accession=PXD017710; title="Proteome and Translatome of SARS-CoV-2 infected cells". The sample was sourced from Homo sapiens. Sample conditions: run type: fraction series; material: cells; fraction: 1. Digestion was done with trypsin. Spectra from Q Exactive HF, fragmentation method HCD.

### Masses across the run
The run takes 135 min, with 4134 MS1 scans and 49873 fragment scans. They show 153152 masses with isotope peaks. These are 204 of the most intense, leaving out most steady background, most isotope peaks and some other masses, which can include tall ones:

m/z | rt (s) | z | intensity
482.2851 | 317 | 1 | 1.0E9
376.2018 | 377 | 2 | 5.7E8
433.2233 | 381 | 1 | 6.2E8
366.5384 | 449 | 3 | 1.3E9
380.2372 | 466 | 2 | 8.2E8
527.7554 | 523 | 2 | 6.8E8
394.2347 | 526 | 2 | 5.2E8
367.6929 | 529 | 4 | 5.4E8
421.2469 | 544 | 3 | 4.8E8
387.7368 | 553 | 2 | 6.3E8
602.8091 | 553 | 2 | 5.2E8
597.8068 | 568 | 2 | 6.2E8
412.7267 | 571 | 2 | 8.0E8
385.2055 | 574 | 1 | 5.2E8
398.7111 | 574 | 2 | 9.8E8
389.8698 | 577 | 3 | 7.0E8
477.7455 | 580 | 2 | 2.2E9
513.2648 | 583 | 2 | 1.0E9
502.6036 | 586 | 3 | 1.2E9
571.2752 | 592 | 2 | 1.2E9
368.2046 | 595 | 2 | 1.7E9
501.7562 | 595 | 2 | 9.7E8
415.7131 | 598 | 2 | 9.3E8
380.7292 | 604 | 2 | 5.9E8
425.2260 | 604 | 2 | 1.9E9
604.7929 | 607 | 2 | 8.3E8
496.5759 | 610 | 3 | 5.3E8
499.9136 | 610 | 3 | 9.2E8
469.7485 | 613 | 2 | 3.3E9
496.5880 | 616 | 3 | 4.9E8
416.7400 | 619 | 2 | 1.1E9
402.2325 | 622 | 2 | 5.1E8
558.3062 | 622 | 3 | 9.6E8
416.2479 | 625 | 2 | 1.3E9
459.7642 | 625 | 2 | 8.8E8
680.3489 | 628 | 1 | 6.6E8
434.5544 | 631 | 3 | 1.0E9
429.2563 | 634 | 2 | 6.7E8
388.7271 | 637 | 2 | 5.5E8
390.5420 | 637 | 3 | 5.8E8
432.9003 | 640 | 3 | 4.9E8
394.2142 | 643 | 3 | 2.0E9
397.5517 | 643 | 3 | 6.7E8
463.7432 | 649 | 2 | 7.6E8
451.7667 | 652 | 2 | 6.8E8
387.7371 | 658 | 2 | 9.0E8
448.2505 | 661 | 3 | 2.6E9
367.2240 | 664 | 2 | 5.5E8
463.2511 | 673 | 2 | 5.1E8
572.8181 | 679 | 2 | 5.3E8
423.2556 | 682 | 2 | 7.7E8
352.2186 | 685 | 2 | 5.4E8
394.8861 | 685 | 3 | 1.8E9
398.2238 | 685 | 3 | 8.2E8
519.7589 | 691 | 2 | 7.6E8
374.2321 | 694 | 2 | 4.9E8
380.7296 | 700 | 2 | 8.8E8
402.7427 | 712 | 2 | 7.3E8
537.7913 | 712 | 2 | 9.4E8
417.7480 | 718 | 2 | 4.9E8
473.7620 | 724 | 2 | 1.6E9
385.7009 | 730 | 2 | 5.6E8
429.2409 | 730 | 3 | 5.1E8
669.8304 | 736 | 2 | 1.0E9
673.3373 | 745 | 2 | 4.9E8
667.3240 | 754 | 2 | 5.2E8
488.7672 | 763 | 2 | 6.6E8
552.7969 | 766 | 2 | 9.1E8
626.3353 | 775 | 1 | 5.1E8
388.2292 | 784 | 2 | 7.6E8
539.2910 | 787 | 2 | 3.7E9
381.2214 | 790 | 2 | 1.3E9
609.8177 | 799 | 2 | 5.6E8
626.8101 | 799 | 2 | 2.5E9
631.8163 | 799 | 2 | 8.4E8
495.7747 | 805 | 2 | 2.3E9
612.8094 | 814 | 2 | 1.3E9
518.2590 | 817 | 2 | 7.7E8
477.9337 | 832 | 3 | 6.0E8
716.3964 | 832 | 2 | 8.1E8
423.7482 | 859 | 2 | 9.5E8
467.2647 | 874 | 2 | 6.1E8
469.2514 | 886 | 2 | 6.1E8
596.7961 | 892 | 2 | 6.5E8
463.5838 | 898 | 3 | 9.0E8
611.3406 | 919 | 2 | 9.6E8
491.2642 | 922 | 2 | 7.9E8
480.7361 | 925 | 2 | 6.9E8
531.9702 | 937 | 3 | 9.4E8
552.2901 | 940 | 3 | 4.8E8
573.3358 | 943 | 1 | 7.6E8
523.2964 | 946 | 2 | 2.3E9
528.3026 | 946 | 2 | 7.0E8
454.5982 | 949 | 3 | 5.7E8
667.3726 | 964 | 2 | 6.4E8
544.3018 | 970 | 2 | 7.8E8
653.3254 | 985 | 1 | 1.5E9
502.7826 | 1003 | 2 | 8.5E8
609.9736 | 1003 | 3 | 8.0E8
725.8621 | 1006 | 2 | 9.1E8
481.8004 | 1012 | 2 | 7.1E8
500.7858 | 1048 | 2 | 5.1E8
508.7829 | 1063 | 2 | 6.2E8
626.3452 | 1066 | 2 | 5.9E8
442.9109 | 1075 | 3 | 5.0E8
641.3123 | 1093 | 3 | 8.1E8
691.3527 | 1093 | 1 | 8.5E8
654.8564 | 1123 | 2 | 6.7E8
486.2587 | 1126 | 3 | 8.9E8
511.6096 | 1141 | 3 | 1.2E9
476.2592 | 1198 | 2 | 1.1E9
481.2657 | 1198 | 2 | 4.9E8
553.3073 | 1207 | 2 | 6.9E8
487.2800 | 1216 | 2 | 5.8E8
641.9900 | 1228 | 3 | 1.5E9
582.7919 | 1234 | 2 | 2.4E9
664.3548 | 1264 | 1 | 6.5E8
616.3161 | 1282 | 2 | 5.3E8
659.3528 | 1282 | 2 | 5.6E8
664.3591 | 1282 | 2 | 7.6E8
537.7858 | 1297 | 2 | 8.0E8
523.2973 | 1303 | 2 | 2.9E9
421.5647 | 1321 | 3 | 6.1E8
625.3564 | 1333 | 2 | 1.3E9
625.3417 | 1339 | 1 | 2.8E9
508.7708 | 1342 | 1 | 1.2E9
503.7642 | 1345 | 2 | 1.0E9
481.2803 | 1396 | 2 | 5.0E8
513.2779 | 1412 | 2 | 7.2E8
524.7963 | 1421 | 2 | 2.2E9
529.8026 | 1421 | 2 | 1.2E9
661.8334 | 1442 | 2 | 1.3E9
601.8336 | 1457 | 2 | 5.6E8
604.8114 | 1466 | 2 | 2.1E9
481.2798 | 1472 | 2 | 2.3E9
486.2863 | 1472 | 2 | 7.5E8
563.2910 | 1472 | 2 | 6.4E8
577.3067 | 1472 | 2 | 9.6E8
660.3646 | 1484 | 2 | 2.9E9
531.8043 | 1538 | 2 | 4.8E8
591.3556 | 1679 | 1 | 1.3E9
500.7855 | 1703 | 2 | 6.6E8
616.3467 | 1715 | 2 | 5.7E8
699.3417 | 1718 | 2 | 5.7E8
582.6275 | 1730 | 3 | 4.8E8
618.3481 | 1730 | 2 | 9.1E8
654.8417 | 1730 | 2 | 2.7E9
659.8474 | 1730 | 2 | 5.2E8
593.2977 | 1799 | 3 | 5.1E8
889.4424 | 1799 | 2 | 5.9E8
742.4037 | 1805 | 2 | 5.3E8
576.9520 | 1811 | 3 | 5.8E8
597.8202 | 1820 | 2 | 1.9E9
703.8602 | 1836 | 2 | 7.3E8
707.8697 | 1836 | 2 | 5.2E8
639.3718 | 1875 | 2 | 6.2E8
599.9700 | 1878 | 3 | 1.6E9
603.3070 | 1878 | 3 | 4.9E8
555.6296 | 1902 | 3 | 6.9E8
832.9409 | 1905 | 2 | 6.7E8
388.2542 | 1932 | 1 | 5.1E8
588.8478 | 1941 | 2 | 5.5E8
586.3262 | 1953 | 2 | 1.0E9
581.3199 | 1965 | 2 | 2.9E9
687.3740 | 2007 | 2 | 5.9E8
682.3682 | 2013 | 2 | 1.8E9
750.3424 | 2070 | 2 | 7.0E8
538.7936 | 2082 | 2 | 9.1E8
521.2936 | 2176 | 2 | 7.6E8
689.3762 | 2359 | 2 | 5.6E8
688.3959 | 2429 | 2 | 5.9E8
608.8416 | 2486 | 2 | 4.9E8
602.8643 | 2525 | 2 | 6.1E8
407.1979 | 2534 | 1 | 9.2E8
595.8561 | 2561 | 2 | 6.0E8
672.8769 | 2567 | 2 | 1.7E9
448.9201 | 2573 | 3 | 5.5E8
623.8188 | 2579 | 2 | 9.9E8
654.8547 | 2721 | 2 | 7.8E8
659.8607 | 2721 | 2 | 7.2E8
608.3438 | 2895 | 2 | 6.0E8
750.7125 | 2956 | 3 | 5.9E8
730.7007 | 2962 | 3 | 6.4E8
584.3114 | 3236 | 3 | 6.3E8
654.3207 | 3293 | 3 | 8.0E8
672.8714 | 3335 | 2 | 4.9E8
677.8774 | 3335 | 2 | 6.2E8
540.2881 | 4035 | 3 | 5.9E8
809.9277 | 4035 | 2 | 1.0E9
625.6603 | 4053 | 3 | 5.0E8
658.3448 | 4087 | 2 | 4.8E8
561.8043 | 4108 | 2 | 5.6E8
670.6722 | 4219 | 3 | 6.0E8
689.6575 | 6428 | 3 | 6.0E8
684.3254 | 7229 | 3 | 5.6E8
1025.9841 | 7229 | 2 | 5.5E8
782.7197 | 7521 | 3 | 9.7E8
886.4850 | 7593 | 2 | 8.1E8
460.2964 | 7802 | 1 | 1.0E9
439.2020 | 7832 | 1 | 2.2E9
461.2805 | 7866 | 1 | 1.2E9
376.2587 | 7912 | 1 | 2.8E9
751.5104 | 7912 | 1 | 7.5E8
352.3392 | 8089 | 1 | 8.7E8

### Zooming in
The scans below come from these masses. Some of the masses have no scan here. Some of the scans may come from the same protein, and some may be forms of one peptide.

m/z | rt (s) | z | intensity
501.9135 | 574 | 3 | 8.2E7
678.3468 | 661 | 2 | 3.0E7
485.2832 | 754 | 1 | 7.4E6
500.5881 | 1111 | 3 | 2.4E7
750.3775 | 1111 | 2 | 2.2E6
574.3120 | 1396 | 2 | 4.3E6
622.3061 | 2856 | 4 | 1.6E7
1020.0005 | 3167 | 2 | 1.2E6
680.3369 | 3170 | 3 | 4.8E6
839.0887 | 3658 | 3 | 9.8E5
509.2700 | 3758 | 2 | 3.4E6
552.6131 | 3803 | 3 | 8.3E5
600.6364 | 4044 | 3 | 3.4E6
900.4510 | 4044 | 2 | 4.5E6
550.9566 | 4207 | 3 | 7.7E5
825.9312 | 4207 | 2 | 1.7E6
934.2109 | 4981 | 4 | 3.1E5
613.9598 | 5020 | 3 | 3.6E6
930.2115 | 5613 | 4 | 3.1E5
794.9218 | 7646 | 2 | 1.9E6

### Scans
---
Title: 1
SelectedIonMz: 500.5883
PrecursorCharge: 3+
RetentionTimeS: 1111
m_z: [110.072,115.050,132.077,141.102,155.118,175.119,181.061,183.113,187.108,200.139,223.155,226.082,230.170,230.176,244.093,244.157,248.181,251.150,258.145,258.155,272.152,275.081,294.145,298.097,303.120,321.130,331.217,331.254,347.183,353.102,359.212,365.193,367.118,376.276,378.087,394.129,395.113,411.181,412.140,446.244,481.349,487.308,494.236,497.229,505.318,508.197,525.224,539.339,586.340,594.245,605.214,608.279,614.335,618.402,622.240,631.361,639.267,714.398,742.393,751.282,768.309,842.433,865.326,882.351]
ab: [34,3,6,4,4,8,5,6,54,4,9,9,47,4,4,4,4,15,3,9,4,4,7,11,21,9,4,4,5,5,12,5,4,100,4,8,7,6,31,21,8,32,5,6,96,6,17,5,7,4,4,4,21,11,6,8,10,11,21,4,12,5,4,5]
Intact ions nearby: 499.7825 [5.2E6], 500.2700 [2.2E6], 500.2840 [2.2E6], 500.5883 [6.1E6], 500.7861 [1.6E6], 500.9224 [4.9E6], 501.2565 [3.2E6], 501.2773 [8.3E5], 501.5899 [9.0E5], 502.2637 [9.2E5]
Sequence: NC(+57.02)HLNENIEK(+229.16) (confident, 99%)
Source protein: Isopentenyl-diphosphate Delta-isomerase 1 (IDI1, Q13907) (or a close relative)
Annotated peaks: 376.276 y1, 505.318 y2, 230.170 whole tag, 110.072 Imm-H, 487.308 y2-H2O, 412.140 b3, 525.224 b4, 251.150 internal-HL, 768.309 b6, 618.402 y3, 298.097 internal-C(+57.02)H, 639.267 b5, 223.155 internal-HL-CO, 226.082 internal-NE-H2O, 394.129 b3-H2O, 395.113 b3-NH3, 411.181 internal-C(+57.02)HL, 622.240 b5-NH3, 508.197 b4-NH3, 497.229 a4, 882.351 b7, 365.193 internal-HLN, 494.236 internal-HLNE, 751.282 b6-NH3, 275.081 b2, 244.093 internal-NE, 244.157 y2-H2O^2+, 865.326 b7-NH3

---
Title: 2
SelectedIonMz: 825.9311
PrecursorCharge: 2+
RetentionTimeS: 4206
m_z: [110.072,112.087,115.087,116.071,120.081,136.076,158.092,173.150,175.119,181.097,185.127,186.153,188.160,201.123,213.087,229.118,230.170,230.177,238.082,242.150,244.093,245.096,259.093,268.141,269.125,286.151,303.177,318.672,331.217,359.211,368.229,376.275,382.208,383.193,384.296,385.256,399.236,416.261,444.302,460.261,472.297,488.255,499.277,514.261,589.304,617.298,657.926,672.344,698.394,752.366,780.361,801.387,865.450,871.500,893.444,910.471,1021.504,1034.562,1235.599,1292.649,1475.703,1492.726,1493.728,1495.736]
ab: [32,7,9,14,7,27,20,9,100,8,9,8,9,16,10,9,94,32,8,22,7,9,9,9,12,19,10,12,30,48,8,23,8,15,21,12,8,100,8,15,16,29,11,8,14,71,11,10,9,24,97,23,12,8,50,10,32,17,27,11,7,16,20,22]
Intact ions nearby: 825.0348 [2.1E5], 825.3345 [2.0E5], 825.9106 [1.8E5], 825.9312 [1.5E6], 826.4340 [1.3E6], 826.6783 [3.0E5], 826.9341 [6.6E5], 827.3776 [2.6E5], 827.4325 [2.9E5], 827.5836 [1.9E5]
Sequence: (+229.16)-EEEYLQVDLQR (confident, 99%)
Source protein: Epithelial discoidin domain-containing receptor 1 (DDR1, Q08345)
Annotated peaks: 175.119 y1, 416.261 y3, 780.361 b4, 230.170 whole tag, 617.298 b3, 893.444 b5, 359.211 b1, 1021.504 b6, 331.217 a1, 488.255 b2, 1235.599 b8, 136.076 Imm-Y, 752.366 a4, 242.150 internal-LQ, 158.092 y1-NH3, 286.151 y2-NH3, 1034.562 y8, 201.123 internal-DL-CO, 460.261 a2, 589.304 a3, 865.450 a5, 1292.649 y10, 303.177 y2, 229.118 internal-DL, 259.093 internal-EE, 871.500 y7, 399.236 y3-NH3, 514.261 y4-NH3, 112.087 Imm-R-NH3

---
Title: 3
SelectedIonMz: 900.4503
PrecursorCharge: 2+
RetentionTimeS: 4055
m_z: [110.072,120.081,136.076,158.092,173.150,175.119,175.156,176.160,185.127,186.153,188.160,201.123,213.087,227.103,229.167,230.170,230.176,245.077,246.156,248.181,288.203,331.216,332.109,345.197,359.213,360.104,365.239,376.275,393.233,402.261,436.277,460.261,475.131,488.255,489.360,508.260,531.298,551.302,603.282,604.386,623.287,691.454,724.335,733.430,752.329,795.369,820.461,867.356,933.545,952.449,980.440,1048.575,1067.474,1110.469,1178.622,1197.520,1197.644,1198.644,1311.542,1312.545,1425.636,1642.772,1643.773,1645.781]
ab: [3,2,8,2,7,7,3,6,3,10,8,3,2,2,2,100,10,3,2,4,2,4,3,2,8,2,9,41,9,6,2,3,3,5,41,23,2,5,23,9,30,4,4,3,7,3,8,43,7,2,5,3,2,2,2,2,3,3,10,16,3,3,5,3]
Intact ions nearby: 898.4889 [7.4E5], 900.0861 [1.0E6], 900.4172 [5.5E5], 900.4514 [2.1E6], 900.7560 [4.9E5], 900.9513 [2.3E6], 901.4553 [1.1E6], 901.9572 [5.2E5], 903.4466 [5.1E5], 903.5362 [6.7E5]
Sequence: (+229.16)-YDDEDISEDIK(+229.16) (confident, 99%)
Source protein: V-type proton ATPase subunit H (ATP6V1H, Q9UI12)
Annotated peaks: 230.170 whole tag, 867.356 b5, 489.360 y2, 376.275 y1, 623.287 b3, 508.260 b2, 1312.545 b9 isotope, 1311.542 b9, 393.233 b1, 604.386 y3, 365.239 a1, 136.076 Imm-Y, 820.461 y5, 933.545 y6, 752.329 b4, 980.440 b6, 724.335 a4, 201.123 internal-IS, 733.430 y4, 245.077 internal-DE, 1048.575 y7, 332.109 internal-SED, 475.131 internal-DDED, 1067.474 b7, 360.104 internal-DDE, 952.449 a6

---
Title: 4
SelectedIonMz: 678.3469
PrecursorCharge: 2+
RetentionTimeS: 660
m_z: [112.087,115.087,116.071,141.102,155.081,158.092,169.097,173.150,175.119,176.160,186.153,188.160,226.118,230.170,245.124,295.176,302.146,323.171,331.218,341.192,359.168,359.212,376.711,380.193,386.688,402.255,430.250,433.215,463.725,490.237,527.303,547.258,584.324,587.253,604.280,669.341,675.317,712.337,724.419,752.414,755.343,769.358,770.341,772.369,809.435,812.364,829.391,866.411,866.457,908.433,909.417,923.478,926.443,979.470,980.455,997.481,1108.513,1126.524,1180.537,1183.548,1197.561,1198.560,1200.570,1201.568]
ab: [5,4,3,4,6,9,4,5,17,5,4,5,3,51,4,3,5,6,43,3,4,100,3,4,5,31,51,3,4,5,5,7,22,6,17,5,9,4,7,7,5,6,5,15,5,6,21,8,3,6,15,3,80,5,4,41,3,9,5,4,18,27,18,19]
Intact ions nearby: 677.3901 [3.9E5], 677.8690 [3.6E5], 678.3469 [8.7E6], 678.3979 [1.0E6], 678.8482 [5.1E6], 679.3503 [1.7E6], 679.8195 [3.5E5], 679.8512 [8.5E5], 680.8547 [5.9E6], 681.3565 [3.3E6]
Sequence: (+229.16)-EAPGPAGGGGGGSR (confident, 99%)
Source protein: Telomerase RNA component interacting RNase (TRIR, Q9BQ61)
Annotated peaks: 359.212 b1, 926.443 y12, 430.250 b2, 230.170 whole tag, 331.218 a1, 997.481 y13, 402.255 a2, 584.324 b4, 829.391 y11, 175.119 y1, 604.280 y8, 909.417 y12-NH3, 772.369 y10, 675.317 y9, 158.092 y1-NH3, 752.414 b6, 724.419 a6, 547.258 y7, 155.081 internal-PG, 587.253 y8-NH3, 323.171 internal-APGP, 908.433 y12-H2O, 812.364 y11-NH3, 755.343 y10-NH3, 527.303 b3, 490.237 y6, 112.087 Imm-R-NH3, 979.470 y13-H2O, 302.146 y3-NH3, 386.688 y10^2+, 809.435 b7, 669.341 prec-H2O^2+, 245.124 y2-NH3, 141.102 internal-AP-CO, 380.193 internal-PGPAG, 980.455 y13-NH3, 463.725 y12^2+, 359.168 y4-NH3, 169.097 internal-AP, 866.457 b8, 226.118 internal-APG, 923.478 b9, 433.215 y5

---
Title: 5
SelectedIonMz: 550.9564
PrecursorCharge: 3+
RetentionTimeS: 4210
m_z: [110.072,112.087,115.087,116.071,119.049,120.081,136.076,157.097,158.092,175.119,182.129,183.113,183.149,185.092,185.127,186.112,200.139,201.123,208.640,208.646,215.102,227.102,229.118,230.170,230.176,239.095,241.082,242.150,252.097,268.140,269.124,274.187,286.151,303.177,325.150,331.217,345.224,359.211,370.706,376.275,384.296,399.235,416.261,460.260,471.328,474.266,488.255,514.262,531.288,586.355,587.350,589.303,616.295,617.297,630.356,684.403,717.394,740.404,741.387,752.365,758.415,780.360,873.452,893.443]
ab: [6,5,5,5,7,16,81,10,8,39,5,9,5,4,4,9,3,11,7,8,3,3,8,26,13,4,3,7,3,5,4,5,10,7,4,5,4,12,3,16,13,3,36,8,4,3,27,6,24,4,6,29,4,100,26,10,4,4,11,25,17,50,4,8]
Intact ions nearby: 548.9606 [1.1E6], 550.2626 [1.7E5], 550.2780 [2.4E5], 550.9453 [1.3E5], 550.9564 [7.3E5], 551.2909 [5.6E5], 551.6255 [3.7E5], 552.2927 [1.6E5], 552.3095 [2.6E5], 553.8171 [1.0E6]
Same neutral mass as scan 2, at another charge and at about the same time. Shared peaks include that scan's b1, b2, b3, b4, b5, y1, y2 and y3.
Sequence: (+229.16)-EEEYLQVDLQR (confident, 99%)
Source protein: Epithelial discoidin domain-containing receptor 1 (DDR1, Q08345)
Annotated peaks: 617.297 b3, 136.076 Imm-Y, 780.360 b4, 175.119 y1, 416.261 y3, 589.303 a3, 488.255 b2, 630.356 y5, 230.170 whole tag, 752.365 a4, 531.288 y4, 758.415 y6, 359.211 b1, 741.387 y6-NH3, 201.123 internal-DL-CO, 286.151 y2-NH3, 460.260 a2, 229.118 internal-DL, 158.092 y1-NH3, 893.443 b5, 242.150 internal-LQ, 303.177 y2, 514.262 y4-NH3, 112.087 Imm-R-NH3, 331.217 a1, 740.404 y6-H2O, 370.706 y6-H2O^2+, 399.235 y3-NH3, 215.102 internal-VD

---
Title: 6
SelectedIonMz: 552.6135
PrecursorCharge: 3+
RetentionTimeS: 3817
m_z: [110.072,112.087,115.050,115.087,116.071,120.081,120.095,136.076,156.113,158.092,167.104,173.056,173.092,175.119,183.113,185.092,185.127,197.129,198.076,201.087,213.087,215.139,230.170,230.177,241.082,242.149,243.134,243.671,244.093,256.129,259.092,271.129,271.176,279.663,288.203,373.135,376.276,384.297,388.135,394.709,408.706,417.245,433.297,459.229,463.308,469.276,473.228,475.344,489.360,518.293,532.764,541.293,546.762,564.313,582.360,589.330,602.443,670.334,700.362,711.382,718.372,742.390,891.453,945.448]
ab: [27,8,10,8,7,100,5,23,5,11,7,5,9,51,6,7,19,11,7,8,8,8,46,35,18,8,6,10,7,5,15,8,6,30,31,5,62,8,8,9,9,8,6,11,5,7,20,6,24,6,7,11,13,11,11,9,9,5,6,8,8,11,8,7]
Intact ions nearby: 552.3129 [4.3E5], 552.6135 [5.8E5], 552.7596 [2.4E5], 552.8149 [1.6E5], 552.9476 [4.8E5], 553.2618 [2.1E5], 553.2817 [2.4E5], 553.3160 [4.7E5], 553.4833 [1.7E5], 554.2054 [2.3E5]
Sequence: (+229.16)-RGDEEEFFEIR (confident, 99%)
Source protein: PX domain-containing protein 1 (PXDC1, Q5TGL8)
Annotated peaks: 120.081 Imm-F, 175.119 y1, 230.170 whole tag, 288.203 y2, 279.663 b3^2+, 473.228 b6^2+, 546.762 b7^2+, 541.293 b3-NH3, 158.092 y1-NH3, 564.313 y4, 408.706 b5^2+, 711.382 y5, 112.087 Imm-R-NH3, 417.245 y3, 388.135 internal-EEE, 945.448 b6, 271.176 y2-NH3, 670.334 b4-NH3

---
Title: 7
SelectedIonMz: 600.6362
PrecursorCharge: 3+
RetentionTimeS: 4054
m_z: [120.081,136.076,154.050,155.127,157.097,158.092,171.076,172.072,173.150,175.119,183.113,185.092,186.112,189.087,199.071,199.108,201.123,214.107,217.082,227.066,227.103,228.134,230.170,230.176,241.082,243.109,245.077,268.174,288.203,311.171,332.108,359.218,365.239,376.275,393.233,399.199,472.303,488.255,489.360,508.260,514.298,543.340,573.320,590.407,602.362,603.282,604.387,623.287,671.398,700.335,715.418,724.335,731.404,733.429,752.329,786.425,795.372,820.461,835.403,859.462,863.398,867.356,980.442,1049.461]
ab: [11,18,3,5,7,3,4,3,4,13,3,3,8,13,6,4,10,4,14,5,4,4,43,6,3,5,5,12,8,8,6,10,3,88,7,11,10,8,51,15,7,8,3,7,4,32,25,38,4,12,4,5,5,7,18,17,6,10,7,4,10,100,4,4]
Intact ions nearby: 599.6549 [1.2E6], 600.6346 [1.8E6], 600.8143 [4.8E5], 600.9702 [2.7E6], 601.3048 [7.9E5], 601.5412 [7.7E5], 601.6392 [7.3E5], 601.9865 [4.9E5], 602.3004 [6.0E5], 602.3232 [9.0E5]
The same neutral mass as scan 3, in a different charge state and at about the same time. Recurring here: scan 3's b4, b5, b6, y1, y2, y3, y4 and y5.
Sequence: (+229.16)-YDDEDISEDIK(+229.16) (confident, 99%)
Source protein: V-type proton ATPase subunit H (ATP6V1H, Q9UI12)
Annotated peaks: 867.356 b5, 376.275 y1, 489.360 y2, 230.170 whole tag, 623.287 b3, 604.387 y3, 752.329 b4, 136.076 Imm-Y, 508.260 b2, 217.082 internal-SE, 189.087 internal-SE-CO, 201.123 internal-IS, 820.461 y5, 733.429 y4, 393.233 b1, 199.071 internal-SE-H2O, 332.108 internal-SED, 227.066 internal-DE-H2O, 724.335 a4, 245.077 internal-DE, 1049.461 b7-H2O, 715.418 y4-H2O, 980.442 b6, 183.113 internal-IS-H2O, 365.239 a1

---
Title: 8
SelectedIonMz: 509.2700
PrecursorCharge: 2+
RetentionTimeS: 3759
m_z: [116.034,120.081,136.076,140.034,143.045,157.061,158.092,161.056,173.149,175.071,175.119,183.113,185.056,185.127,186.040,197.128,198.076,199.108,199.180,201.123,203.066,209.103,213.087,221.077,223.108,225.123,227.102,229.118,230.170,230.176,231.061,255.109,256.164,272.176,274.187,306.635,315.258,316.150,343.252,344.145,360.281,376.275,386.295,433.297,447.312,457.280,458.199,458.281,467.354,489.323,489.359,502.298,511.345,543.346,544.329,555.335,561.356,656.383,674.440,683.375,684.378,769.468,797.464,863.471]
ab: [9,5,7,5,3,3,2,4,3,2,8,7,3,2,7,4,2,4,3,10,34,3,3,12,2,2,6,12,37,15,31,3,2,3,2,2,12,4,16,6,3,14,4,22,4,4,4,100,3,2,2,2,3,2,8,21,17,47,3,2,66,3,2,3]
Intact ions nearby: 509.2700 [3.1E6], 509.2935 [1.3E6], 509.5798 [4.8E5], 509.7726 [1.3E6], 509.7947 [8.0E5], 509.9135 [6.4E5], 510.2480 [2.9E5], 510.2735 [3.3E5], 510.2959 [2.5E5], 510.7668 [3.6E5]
Sequence: (+229.16)-LDPELDS (probable, 95%)
Source protein: Anaphase-promoting complex subunit 4 (ANAPC4, Q9UJX5)
Annotated peaks: 458.281 b2, 684.378 b4, 656.383 a4, 230.170 whole tag, 203.066 y2-H2O, 555.335 b3, 343.252 b1, 221.077 y2, 229.118 internal-LD, 315.258 a1, 201.123 internal-LD-CO, 227.102 internal-PE, 199.108 internal-PE-CO, 316.150 y3-H2O, 769.468 a5, 213.087 internal-DP, 797.464 b5

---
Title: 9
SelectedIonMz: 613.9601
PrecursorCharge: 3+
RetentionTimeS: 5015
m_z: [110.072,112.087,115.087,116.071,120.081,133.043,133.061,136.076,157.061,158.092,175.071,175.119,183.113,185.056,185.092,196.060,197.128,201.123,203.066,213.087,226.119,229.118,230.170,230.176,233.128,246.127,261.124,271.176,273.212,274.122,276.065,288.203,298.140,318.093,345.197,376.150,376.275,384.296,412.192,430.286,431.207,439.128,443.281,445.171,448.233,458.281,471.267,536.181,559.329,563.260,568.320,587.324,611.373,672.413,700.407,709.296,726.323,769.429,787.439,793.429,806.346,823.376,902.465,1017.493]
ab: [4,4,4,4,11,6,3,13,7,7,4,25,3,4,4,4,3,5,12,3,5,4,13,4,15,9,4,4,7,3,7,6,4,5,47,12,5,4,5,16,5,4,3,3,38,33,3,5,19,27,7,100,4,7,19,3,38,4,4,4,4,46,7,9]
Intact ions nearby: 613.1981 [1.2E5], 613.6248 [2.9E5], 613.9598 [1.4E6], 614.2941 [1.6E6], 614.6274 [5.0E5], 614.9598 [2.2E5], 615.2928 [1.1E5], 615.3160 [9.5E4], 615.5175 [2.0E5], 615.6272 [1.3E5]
Sequence: (+229.16)-DIELSDDPYDC(+57.02)IR (confident, 99%)
Source protein: Exosome complex component RRP42 (EXOSC7, Q15024)
Annotated peaks: 587.324 b3, 345.197 b1, 823.376 y6, 448.233 y3, 726.323 y5, 458.281 b2, 563.260 y4, 175.119 y1, 559.329 a3, 700.407 b4, 430.286 a2, 233.128 internal-PY-CO, 230.170 whole tag, 136.076 Imm-Y, 203.066 internal-SD, 376.150 internal-DPY, 1017.493 b7, 246.127 internal-C(+57.02)I-CO, 276.065 internal-DC(+57.02), 672.413 a4, 158.092 y1-NH3, 902.465 b6, 133.043 Imm-C(cam), 288.203 y2, 201.123 internal-LS, 431.207 y3-NH3, 318.093 internal-SDD, 536.181 internal-PYDC(+57.02), 412.192 y6^2+, 787.439 b5, 112.087 Imm-R-NH3, 439.128 internal-YDC(+57.02), 185.056 internal-SD-H2O, 769.429 b5-H2O, 185.092 internal-DP-CO, 261.124 internal-PY, 271.176 y2-NH3, 175.071 internal-SD-CO, 806.346 y6-NH3, 213.087 internal-DP, 274.122 internal-C(+57.02)I, 709.296 y5-NH3, 183.113 internal-LS-H2O

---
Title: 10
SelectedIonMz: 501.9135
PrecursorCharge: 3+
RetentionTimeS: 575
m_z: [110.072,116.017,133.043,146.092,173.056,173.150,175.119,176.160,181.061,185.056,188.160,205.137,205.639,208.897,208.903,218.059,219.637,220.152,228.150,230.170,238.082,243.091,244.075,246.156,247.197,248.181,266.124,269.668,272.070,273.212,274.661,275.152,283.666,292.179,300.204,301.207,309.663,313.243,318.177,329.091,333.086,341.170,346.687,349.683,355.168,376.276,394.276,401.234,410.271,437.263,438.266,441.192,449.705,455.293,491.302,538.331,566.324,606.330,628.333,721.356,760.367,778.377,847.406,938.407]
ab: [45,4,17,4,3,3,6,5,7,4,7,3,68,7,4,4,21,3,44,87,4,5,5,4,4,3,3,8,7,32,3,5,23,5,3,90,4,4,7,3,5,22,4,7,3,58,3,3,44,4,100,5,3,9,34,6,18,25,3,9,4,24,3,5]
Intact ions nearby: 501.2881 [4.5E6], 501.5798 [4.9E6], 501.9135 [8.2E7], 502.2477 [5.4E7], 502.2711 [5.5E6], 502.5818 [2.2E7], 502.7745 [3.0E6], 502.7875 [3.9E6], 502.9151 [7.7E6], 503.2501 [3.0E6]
Sequence: (+229.16)-AHQC(+57.02)GDDDK(+229.16) (confident, 99%)
Source protein: Telomerase RNA component interacting RNase (TRIR, Q9BQ61)
Annotated peaks: 438.266 b2, 301.207 b1, 230.170 whole tag, 376.276 y1, 110.072 Imm-H, 410.271 a2, 491.302 y2, 273.212 a1, 606.330 y3, 778.377 y5, 283.666 b3^2+, 219.637 b2^2+, 566.324 b3, 133.043 Imm-C(cam), 721.356 y4, 538.331 a3, 333.086 internal-C(+57.02)GD, 938.407 y6, 275.152 b3-NH3^2+, 441.192 b6-NH3^2+, 246.156 y2^2+, 218.059 internal-C(+57.02)G, 760.367 y5-H2O, 355.168 b4-NH3^2+, 266.124 internal-HQ, 274.661 b3-H2O^2+, 449.705 b6^2+, 173.056 internal-GD

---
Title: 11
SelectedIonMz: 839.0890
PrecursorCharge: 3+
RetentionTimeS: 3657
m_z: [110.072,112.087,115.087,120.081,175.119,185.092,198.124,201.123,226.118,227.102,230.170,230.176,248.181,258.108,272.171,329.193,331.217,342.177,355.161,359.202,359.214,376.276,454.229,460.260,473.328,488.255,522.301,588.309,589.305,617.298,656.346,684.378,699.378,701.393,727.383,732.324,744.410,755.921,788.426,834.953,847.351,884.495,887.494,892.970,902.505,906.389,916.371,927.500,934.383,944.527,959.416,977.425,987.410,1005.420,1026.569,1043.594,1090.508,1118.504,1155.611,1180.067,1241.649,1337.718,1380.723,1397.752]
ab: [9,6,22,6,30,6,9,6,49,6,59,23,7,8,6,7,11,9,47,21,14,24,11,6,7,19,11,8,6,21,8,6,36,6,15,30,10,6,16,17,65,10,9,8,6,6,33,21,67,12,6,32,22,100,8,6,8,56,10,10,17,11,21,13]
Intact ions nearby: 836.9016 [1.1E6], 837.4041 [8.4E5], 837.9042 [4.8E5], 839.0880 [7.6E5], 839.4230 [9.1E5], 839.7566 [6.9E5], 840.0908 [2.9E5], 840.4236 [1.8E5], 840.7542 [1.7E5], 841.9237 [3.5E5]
Sequence: (+229.16)-EEEDDSALPQEVSIAASRPSR (confident, 99%)
Source protein: E3 ubiquitin-protein ligase ZFP91 (ZFP91, Q96JP5)
Annotated peaks: 1005.420 b7, 934.383 b6, 847.351 b5, 230.170 whole tag, 1118.504 b8, 226.118 internal-PQ, 355.161 internal-PQE, 699.378 y13^2+, 916.371 b6-H2O, 977.425 a7, 175.119 y1, 732.324 b4, 987.410 b7-H2O, 927.500 y9-NH3, 1380.723 y13-NH3, 617.298 b3, 359.202 y3, 488.255 b2, 834.953 y16^2+, 727.383 y7-NH3, 359.214 b1, 1397.752 y13, 944.527 y9, 331.217 a1, 522.301 y10^2+, 454.229 internal-PQEV, 1155.611 y11-NH3, 744.410 y7, 342.177 y3-NH3, 198.124 internal-PQ-CO, 1026.569 y10-NH3, 1090.508 a8, 258.108 internal-QE, 656.346 y6-NH3, 185.092 internal-PS, 906.389 a6, 112.087 Imm-R-NH3, 589.305 a3, 201.123 internal-SI, 1043.594 y10, 755.921 y14^2+, 460.260 a2

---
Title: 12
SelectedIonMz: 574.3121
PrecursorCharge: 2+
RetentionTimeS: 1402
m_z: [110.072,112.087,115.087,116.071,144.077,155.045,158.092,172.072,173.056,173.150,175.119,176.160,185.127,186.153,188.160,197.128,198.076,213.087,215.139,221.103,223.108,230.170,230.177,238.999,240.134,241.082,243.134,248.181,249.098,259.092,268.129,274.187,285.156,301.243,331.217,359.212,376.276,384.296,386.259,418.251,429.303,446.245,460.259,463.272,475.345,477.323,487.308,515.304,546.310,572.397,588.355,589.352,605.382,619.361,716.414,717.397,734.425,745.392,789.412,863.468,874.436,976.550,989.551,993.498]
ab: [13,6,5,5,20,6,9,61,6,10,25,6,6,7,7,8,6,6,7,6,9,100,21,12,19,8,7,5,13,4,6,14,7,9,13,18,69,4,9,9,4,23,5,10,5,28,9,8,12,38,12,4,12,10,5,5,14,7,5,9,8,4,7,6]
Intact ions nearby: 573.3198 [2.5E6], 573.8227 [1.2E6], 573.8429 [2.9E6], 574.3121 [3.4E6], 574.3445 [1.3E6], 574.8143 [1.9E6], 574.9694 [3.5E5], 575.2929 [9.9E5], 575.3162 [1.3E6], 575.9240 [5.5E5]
Sequence: (+229.16)-ELGSEEVR (probable, 90%)
Source protein: Zinc finger and BTB domain-containing protein 14 (ZBTB14, O43829)
Annotated peaks: 230.170 whole tag, 175.119 y1, 359.212 b1, 274.187 y2, 331.217 a1, 158.092 y1-NH3, 874.436 b6, 745.392 b5, 112.087 Imm-R-NH3, 717.397 a5, 789.412 y7

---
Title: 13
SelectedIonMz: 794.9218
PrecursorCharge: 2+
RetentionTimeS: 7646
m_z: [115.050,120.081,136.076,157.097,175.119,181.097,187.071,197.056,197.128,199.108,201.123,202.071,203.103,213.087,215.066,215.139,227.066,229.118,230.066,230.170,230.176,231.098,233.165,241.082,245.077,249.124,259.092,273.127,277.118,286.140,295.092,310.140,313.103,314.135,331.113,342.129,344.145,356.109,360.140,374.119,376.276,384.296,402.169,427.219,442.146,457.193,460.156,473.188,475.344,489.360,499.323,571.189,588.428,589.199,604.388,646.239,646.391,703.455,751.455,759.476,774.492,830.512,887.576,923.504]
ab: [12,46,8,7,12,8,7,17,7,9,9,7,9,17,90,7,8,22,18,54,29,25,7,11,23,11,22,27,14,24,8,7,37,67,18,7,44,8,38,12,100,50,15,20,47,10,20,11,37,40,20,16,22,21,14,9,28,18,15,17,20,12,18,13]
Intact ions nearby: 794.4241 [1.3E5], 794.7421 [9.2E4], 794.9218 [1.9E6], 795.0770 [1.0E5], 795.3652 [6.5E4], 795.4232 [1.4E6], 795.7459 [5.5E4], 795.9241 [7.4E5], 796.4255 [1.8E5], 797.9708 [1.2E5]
Sequence: no peptide assigned

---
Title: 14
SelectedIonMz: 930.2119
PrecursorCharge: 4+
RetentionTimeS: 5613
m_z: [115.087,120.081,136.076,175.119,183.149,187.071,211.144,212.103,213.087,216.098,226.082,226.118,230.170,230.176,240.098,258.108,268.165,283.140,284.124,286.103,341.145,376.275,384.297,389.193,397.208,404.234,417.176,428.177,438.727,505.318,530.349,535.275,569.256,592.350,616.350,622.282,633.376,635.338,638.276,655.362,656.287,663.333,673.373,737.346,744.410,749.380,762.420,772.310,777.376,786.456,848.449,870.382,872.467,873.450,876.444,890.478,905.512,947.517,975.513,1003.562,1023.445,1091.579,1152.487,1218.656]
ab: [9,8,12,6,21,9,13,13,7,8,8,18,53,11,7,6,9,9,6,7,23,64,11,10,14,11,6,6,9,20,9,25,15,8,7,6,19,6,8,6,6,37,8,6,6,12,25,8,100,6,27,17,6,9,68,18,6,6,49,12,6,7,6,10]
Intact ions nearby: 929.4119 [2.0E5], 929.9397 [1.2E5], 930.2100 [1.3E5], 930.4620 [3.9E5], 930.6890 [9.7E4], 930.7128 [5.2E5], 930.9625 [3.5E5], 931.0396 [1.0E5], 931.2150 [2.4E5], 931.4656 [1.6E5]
Sequence: (+229.16)-SSMQNVVPIGEGDSVDVPQDSESQLQEQEK(+229.16) (probable, 90%)
Source protein: Pleckstrin homology domain-containing family A member 6 (PLEKHA6, Q9Y2H5)
Annotated peaks: 777.376 b5, 876.444 b6, 376.275 y1, 230.170 whole tag, 975.513 b7, 663.333 b4, 848.449 a6, 535.275 b3, 762.420 y4, 341.145 internal-PQD, 183.149 internal-PI-CO, 505.318 y2, 633.376 y3, 890.478 y5, 226.118 internal-PQ, 569.256 internal-PIGEGD, 397.208 internal-PIGE, 211.144 internal-PI, 749.380 a5, 1003.562 y6, 404.234 b2, 1218.656 y8, 268.165 internal-PIG, 187.071 internal-GE, 873.450 y5-NH3, 216.098 internal-SQ, 616.350 y3-NH3, 240.098 internal-QE-H2O, 947.517 a7, 428.177 internal-PQDS, 872.467 y5-H2O, 258.108 internal-QE, 635.338 a4, 744.410 y4-H2O

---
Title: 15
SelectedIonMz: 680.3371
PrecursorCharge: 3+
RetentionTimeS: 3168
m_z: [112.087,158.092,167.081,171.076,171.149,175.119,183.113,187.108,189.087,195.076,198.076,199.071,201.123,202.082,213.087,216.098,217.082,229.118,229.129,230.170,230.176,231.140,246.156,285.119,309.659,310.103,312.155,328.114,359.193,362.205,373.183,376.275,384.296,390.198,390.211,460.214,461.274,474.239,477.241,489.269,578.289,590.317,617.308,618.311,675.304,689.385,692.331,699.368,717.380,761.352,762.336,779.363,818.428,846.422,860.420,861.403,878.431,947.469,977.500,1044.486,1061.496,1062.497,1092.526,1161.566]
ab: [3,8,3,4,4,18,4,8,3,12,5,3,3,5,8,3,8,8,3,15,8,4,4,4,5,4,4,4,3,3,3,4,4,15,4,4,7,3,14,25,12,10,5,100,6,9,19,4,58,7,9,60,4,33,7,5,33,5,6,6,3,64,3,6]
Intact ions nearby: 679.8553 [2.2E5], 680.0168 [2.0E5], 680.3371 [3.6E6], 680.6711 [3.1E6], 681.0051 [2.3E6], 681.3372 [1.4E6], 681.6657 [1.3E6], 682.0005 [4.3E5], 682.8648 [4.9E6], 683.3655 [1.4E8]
Sequence: (+229.16)-C(+57.02)VEVETDVVSNTSGSAR (confident, 99%)
Source protein: Exosome complex component RRP42 (EXOSC7, Q15024)
Annotated peaks: 618.311 b3, 1062.497 b7, 779.363 y8, 717.380 b4, 878.431 y9, 846.422 b5, 489.269 b2, 692.331 y7, 175.119 y1, 230.170 whole tag, 390.198 b1, 477.241 y5, 578.289 y6, 590.317 a3, 762.336 y8-NH3, 689.385 a4, 217.082 internal-TD, 229.118 internal-VE, 158.092 y1-NH3, 187.108 internal-VS, 860.420 y9-H2O, 461.274 a2, 761.352 y8-H2O, 675.304 y7-NH3, 1044.486 b7-H2O, 977.500 y10, 1161.566 b8, 861.403 y9-NH3, 947.469 b6, 202.082 internal-SN, 246.156 y2, 460.214 y5-NH3, 699.368 b4-H2O, 171.076 internal-TS-H2O, 818.428 a5, 390.211 y4, 362.205 a1, 199.071 internal-TD-H2O, 229.129 y2-NH3, 201.123 internal-VE-CO, 112.087 Imm-R-NH3, 216.098 internal-NT, 373.183 y4-NH3, 189.087 internal-TS, 1092.526 y11

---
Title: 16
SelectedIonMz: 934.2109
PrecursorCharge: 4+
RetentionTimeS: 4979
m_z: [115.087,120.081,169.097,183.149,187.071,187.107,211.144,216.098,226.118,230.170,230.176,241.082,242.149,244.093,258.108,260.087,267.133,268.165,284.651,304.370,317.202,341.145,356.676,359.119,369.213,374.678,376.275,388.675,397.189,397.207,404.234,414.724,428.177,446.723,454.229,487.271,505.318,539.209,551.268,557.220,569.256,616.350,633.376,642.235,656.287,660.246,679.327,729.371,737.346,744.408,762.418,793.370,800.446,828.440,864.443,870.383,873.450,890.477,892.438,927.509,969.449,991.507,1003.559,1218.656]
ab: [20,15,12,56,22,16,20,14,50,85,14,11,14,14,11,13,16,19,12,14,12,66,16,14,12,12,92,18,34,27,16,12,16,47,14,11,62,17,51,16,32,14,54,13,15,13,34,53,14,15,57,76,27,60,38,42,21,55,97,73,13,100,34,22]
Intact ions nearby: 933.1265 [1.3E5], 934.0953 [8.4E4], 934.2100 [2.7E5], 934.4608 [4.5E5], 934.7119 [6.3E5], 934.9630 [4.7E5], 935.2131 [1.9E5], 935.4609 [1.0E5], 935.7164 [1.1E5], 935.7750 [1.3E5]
Relative to scan 14, this peptide measures about 16.00 Da heavier. The peaks in common include that scan's b2, y1, y2, y3, y4, y5, y6 and y8. Moved by the same mass: scan 14's b3 to 551.268, b4 to 679.327, b5 to 793.370, b6 to 892.438, b7 to 991.507.
Sequence: (+229.16)-SSM(+15.99)QNVVPIGEGDSVDVPQDSESQLQEQEK(+229.16) (probable, 90%)
Source protein: Pleckstrin homology domain-containing family A member 6 (PLEKHA6, Q9Y2H5)
Annotated peaks: 991.507 b7, 892.438 b6, 376.275 y1, 230.170 whole tag, 793.370 b5, 927.509 b7-CH4SO, 341.145 internal-PQD, 505.318 y2, 828.440 b6-CH4SO, 762.418 y4, 183.149 internal-PI-CO, 890.477 y5, 633.376 y3, 729.371 b5-CH4SO, 551.268 b3, 226.118 internal-PQ, 864.443 a6, 1003.559 y6, 679.327 b4, 569.256 internal-PIGEGD, 397.207 internal-PIGE, 187.071 internal-GE, 1218.656 y8, 873.450 y5-NH3, 211.144 internal-PI, 268.165 internal-PIG, 404.234 b2, 557.220 internal-PQDSE, 187.107 internal-SV, 428.177 internal-PQDS, 744.408 y4-H2O, 216.098 internal-SQ, 359.119 internal-GEGD, 242.149 internal-QL, 244.093 internal-QD, 616.350 y3-NH3, 454.229 internal-PIGEG, 260.087 internal-GDS, 169.097 internal-SV-H2O, 317.202 b1, 258.108 internal-QE, 487.271 b3-CH4SO

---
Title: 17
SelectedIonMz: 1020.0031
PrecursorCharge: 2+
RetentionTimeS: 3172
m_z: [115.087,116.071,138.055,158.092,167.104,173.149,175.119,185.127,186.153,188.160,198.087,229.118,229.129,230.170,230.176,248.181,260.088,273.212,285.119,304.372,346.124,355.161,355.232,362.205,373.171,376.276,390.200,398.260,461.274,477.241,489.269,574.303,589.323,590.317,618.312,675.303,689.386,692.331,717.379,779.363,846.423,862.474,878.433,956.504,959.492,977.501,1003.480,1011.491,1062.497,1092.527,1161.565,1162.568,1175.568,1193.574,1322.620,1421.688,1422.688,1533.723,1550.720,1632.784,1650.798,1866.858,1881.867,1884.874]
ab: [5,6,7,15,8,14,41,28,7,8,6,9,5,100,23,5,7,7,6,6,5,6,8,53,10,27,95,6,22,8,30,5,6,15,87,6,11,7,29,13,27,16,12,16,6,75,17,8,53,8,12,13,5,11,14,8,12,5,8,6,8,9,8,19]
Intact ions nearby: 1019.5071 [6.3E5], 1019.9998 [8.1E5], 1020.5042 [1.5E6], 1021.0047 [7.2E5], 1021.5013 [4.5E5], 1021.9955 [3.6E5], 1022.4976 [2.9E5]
Same neutral mass as scan 15, in a different charge state and at about the same time. Shared peaks include scan 15's b8, y1, y5, y7, y8, y9, y10 and y11.
Sequence: (+229.16)-C(+57.02)VEVETDVVSNTSGSAR (confident, 99%)
Source protein: Exosome complex component RRP42 (EXOSC7, Q15024)
Annotated peaks: 230.170 whole tag, 390.200 b1, 618.312 b3, 977.501 y10, 362.205 a1, 1062.497 b7, 175.119 y1, 489.269 b2, 717.379 b4, 846.423 b5, 461.274 a2, 590.317 a3, 158.092 y1-NH3, 1322.620 y13, 779.363 y8, 1162.568 b8 isotope, 1161.565 b8, 1422.688 y14 isotope, 878.433 y9, 1193.574 y12, 689.386 a4, 229.118 internal-VE, 1550.720 y15, 1421.688 y14, 1011.491 prec-NH3^2+, 1092.527 y11, 477.241 y5, 692.331 y7, 959.492 y10-H2O, 675.303 y7-NH3, 1175.568 y12-H2O, 229.129 y2-NH3, 346.124 internal-ETD

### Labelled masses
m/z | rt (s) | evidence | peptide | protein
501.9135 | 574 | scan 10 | (+229.16)-AHQC(+57.02)GDDDK(+229.16) | TRIR
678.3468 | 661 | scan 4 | (+229.16)-EAPGPAGGGGGGSR | TRIR
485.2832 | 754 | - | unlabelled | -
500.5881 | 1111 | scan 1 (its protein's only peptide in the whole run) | NC(+57.02)HLNENIEK(+229.16) | IDI1 (or a close relative) (rests on one peptide)
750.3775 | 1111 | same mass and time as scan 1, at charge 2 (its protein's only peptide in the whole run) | NC(+57.02)HLNENIEK(+229.16) | IDI1 (or a close relative) (rests on one peptide)
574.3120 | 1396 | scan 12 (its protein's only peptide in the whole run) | (+229.16)-ELGSEEVR | ZBTB14 (rests on one peptide)
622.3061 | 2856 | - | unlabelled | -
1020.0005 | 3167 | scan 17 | (+229.16)-C(+57.02)VEVETDVVSNTSGSAR | EXOSC7
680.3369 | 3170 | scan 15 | (+229.16)-C(+57.02)VEVETDVVSNTSGSAR | EXOSC7
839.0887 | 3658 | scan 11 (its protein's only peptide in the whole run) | (+229.16)-EEEDDSALPQEVSIAASRPSR | ZFP91 (rests on one peptide)
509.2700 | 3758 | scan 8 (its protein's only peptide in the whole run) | (+229.16)-LDPELDS | ANAPC4 (rests on one peptide)
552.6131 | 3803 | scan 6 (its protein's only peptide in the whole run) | (+229.16)-RGDEEEFFEIR | PXDC1 (rests on one peptide)
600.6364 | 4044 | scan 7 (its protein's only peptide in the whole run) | (+229.16)-YDDEDISEDIK(+229.16) | ATP6V1H (rests on one peptide)
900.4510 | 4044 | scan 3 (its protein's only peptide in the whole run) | (+229.16)-YDDEDISEDIK(+229.16) | ATP6V1H (rests on one peptide)
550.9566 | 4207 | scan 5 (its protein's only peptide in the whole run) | (+229.16)-EEEYLQVDLQR | DDR1 (rests on one peptide)
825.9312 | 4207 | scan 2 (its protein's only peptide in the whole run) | (+229.16)-EEEYLQVDLQR | DDR1 (rests on one peptide)
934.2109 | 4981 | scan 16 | (+229.16)-SSM(+15.99)QNVVPIGEGDSVDVPQDSESQLQEQEK(+229.16) | PLEKHA6
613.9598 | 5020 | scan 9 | (+229.16)-DIELSDDPYDC(+57.02)IR | EXOSC7
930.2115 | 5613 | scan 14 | (+229.16)-SSMQNVVPIGEGDSVDVPQDSESQLQEQEK(+229.16) | PLEKHA6
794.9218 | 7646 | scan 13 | unlabelled | -

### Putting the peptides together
- Scans 4 and 10: 2 peptides of Telomerase RNA component interacting RNase (TRIR, Q9BQ61). These scans cover residues 14-27 and 162-170 of its 176 residues.
- Scans 9, 15 and 17: 2 peptides of Exosome complex component RRP42 (EXOSC7, Q15024). These scans cover residues 34-50 and 179-191 of its 291 residues.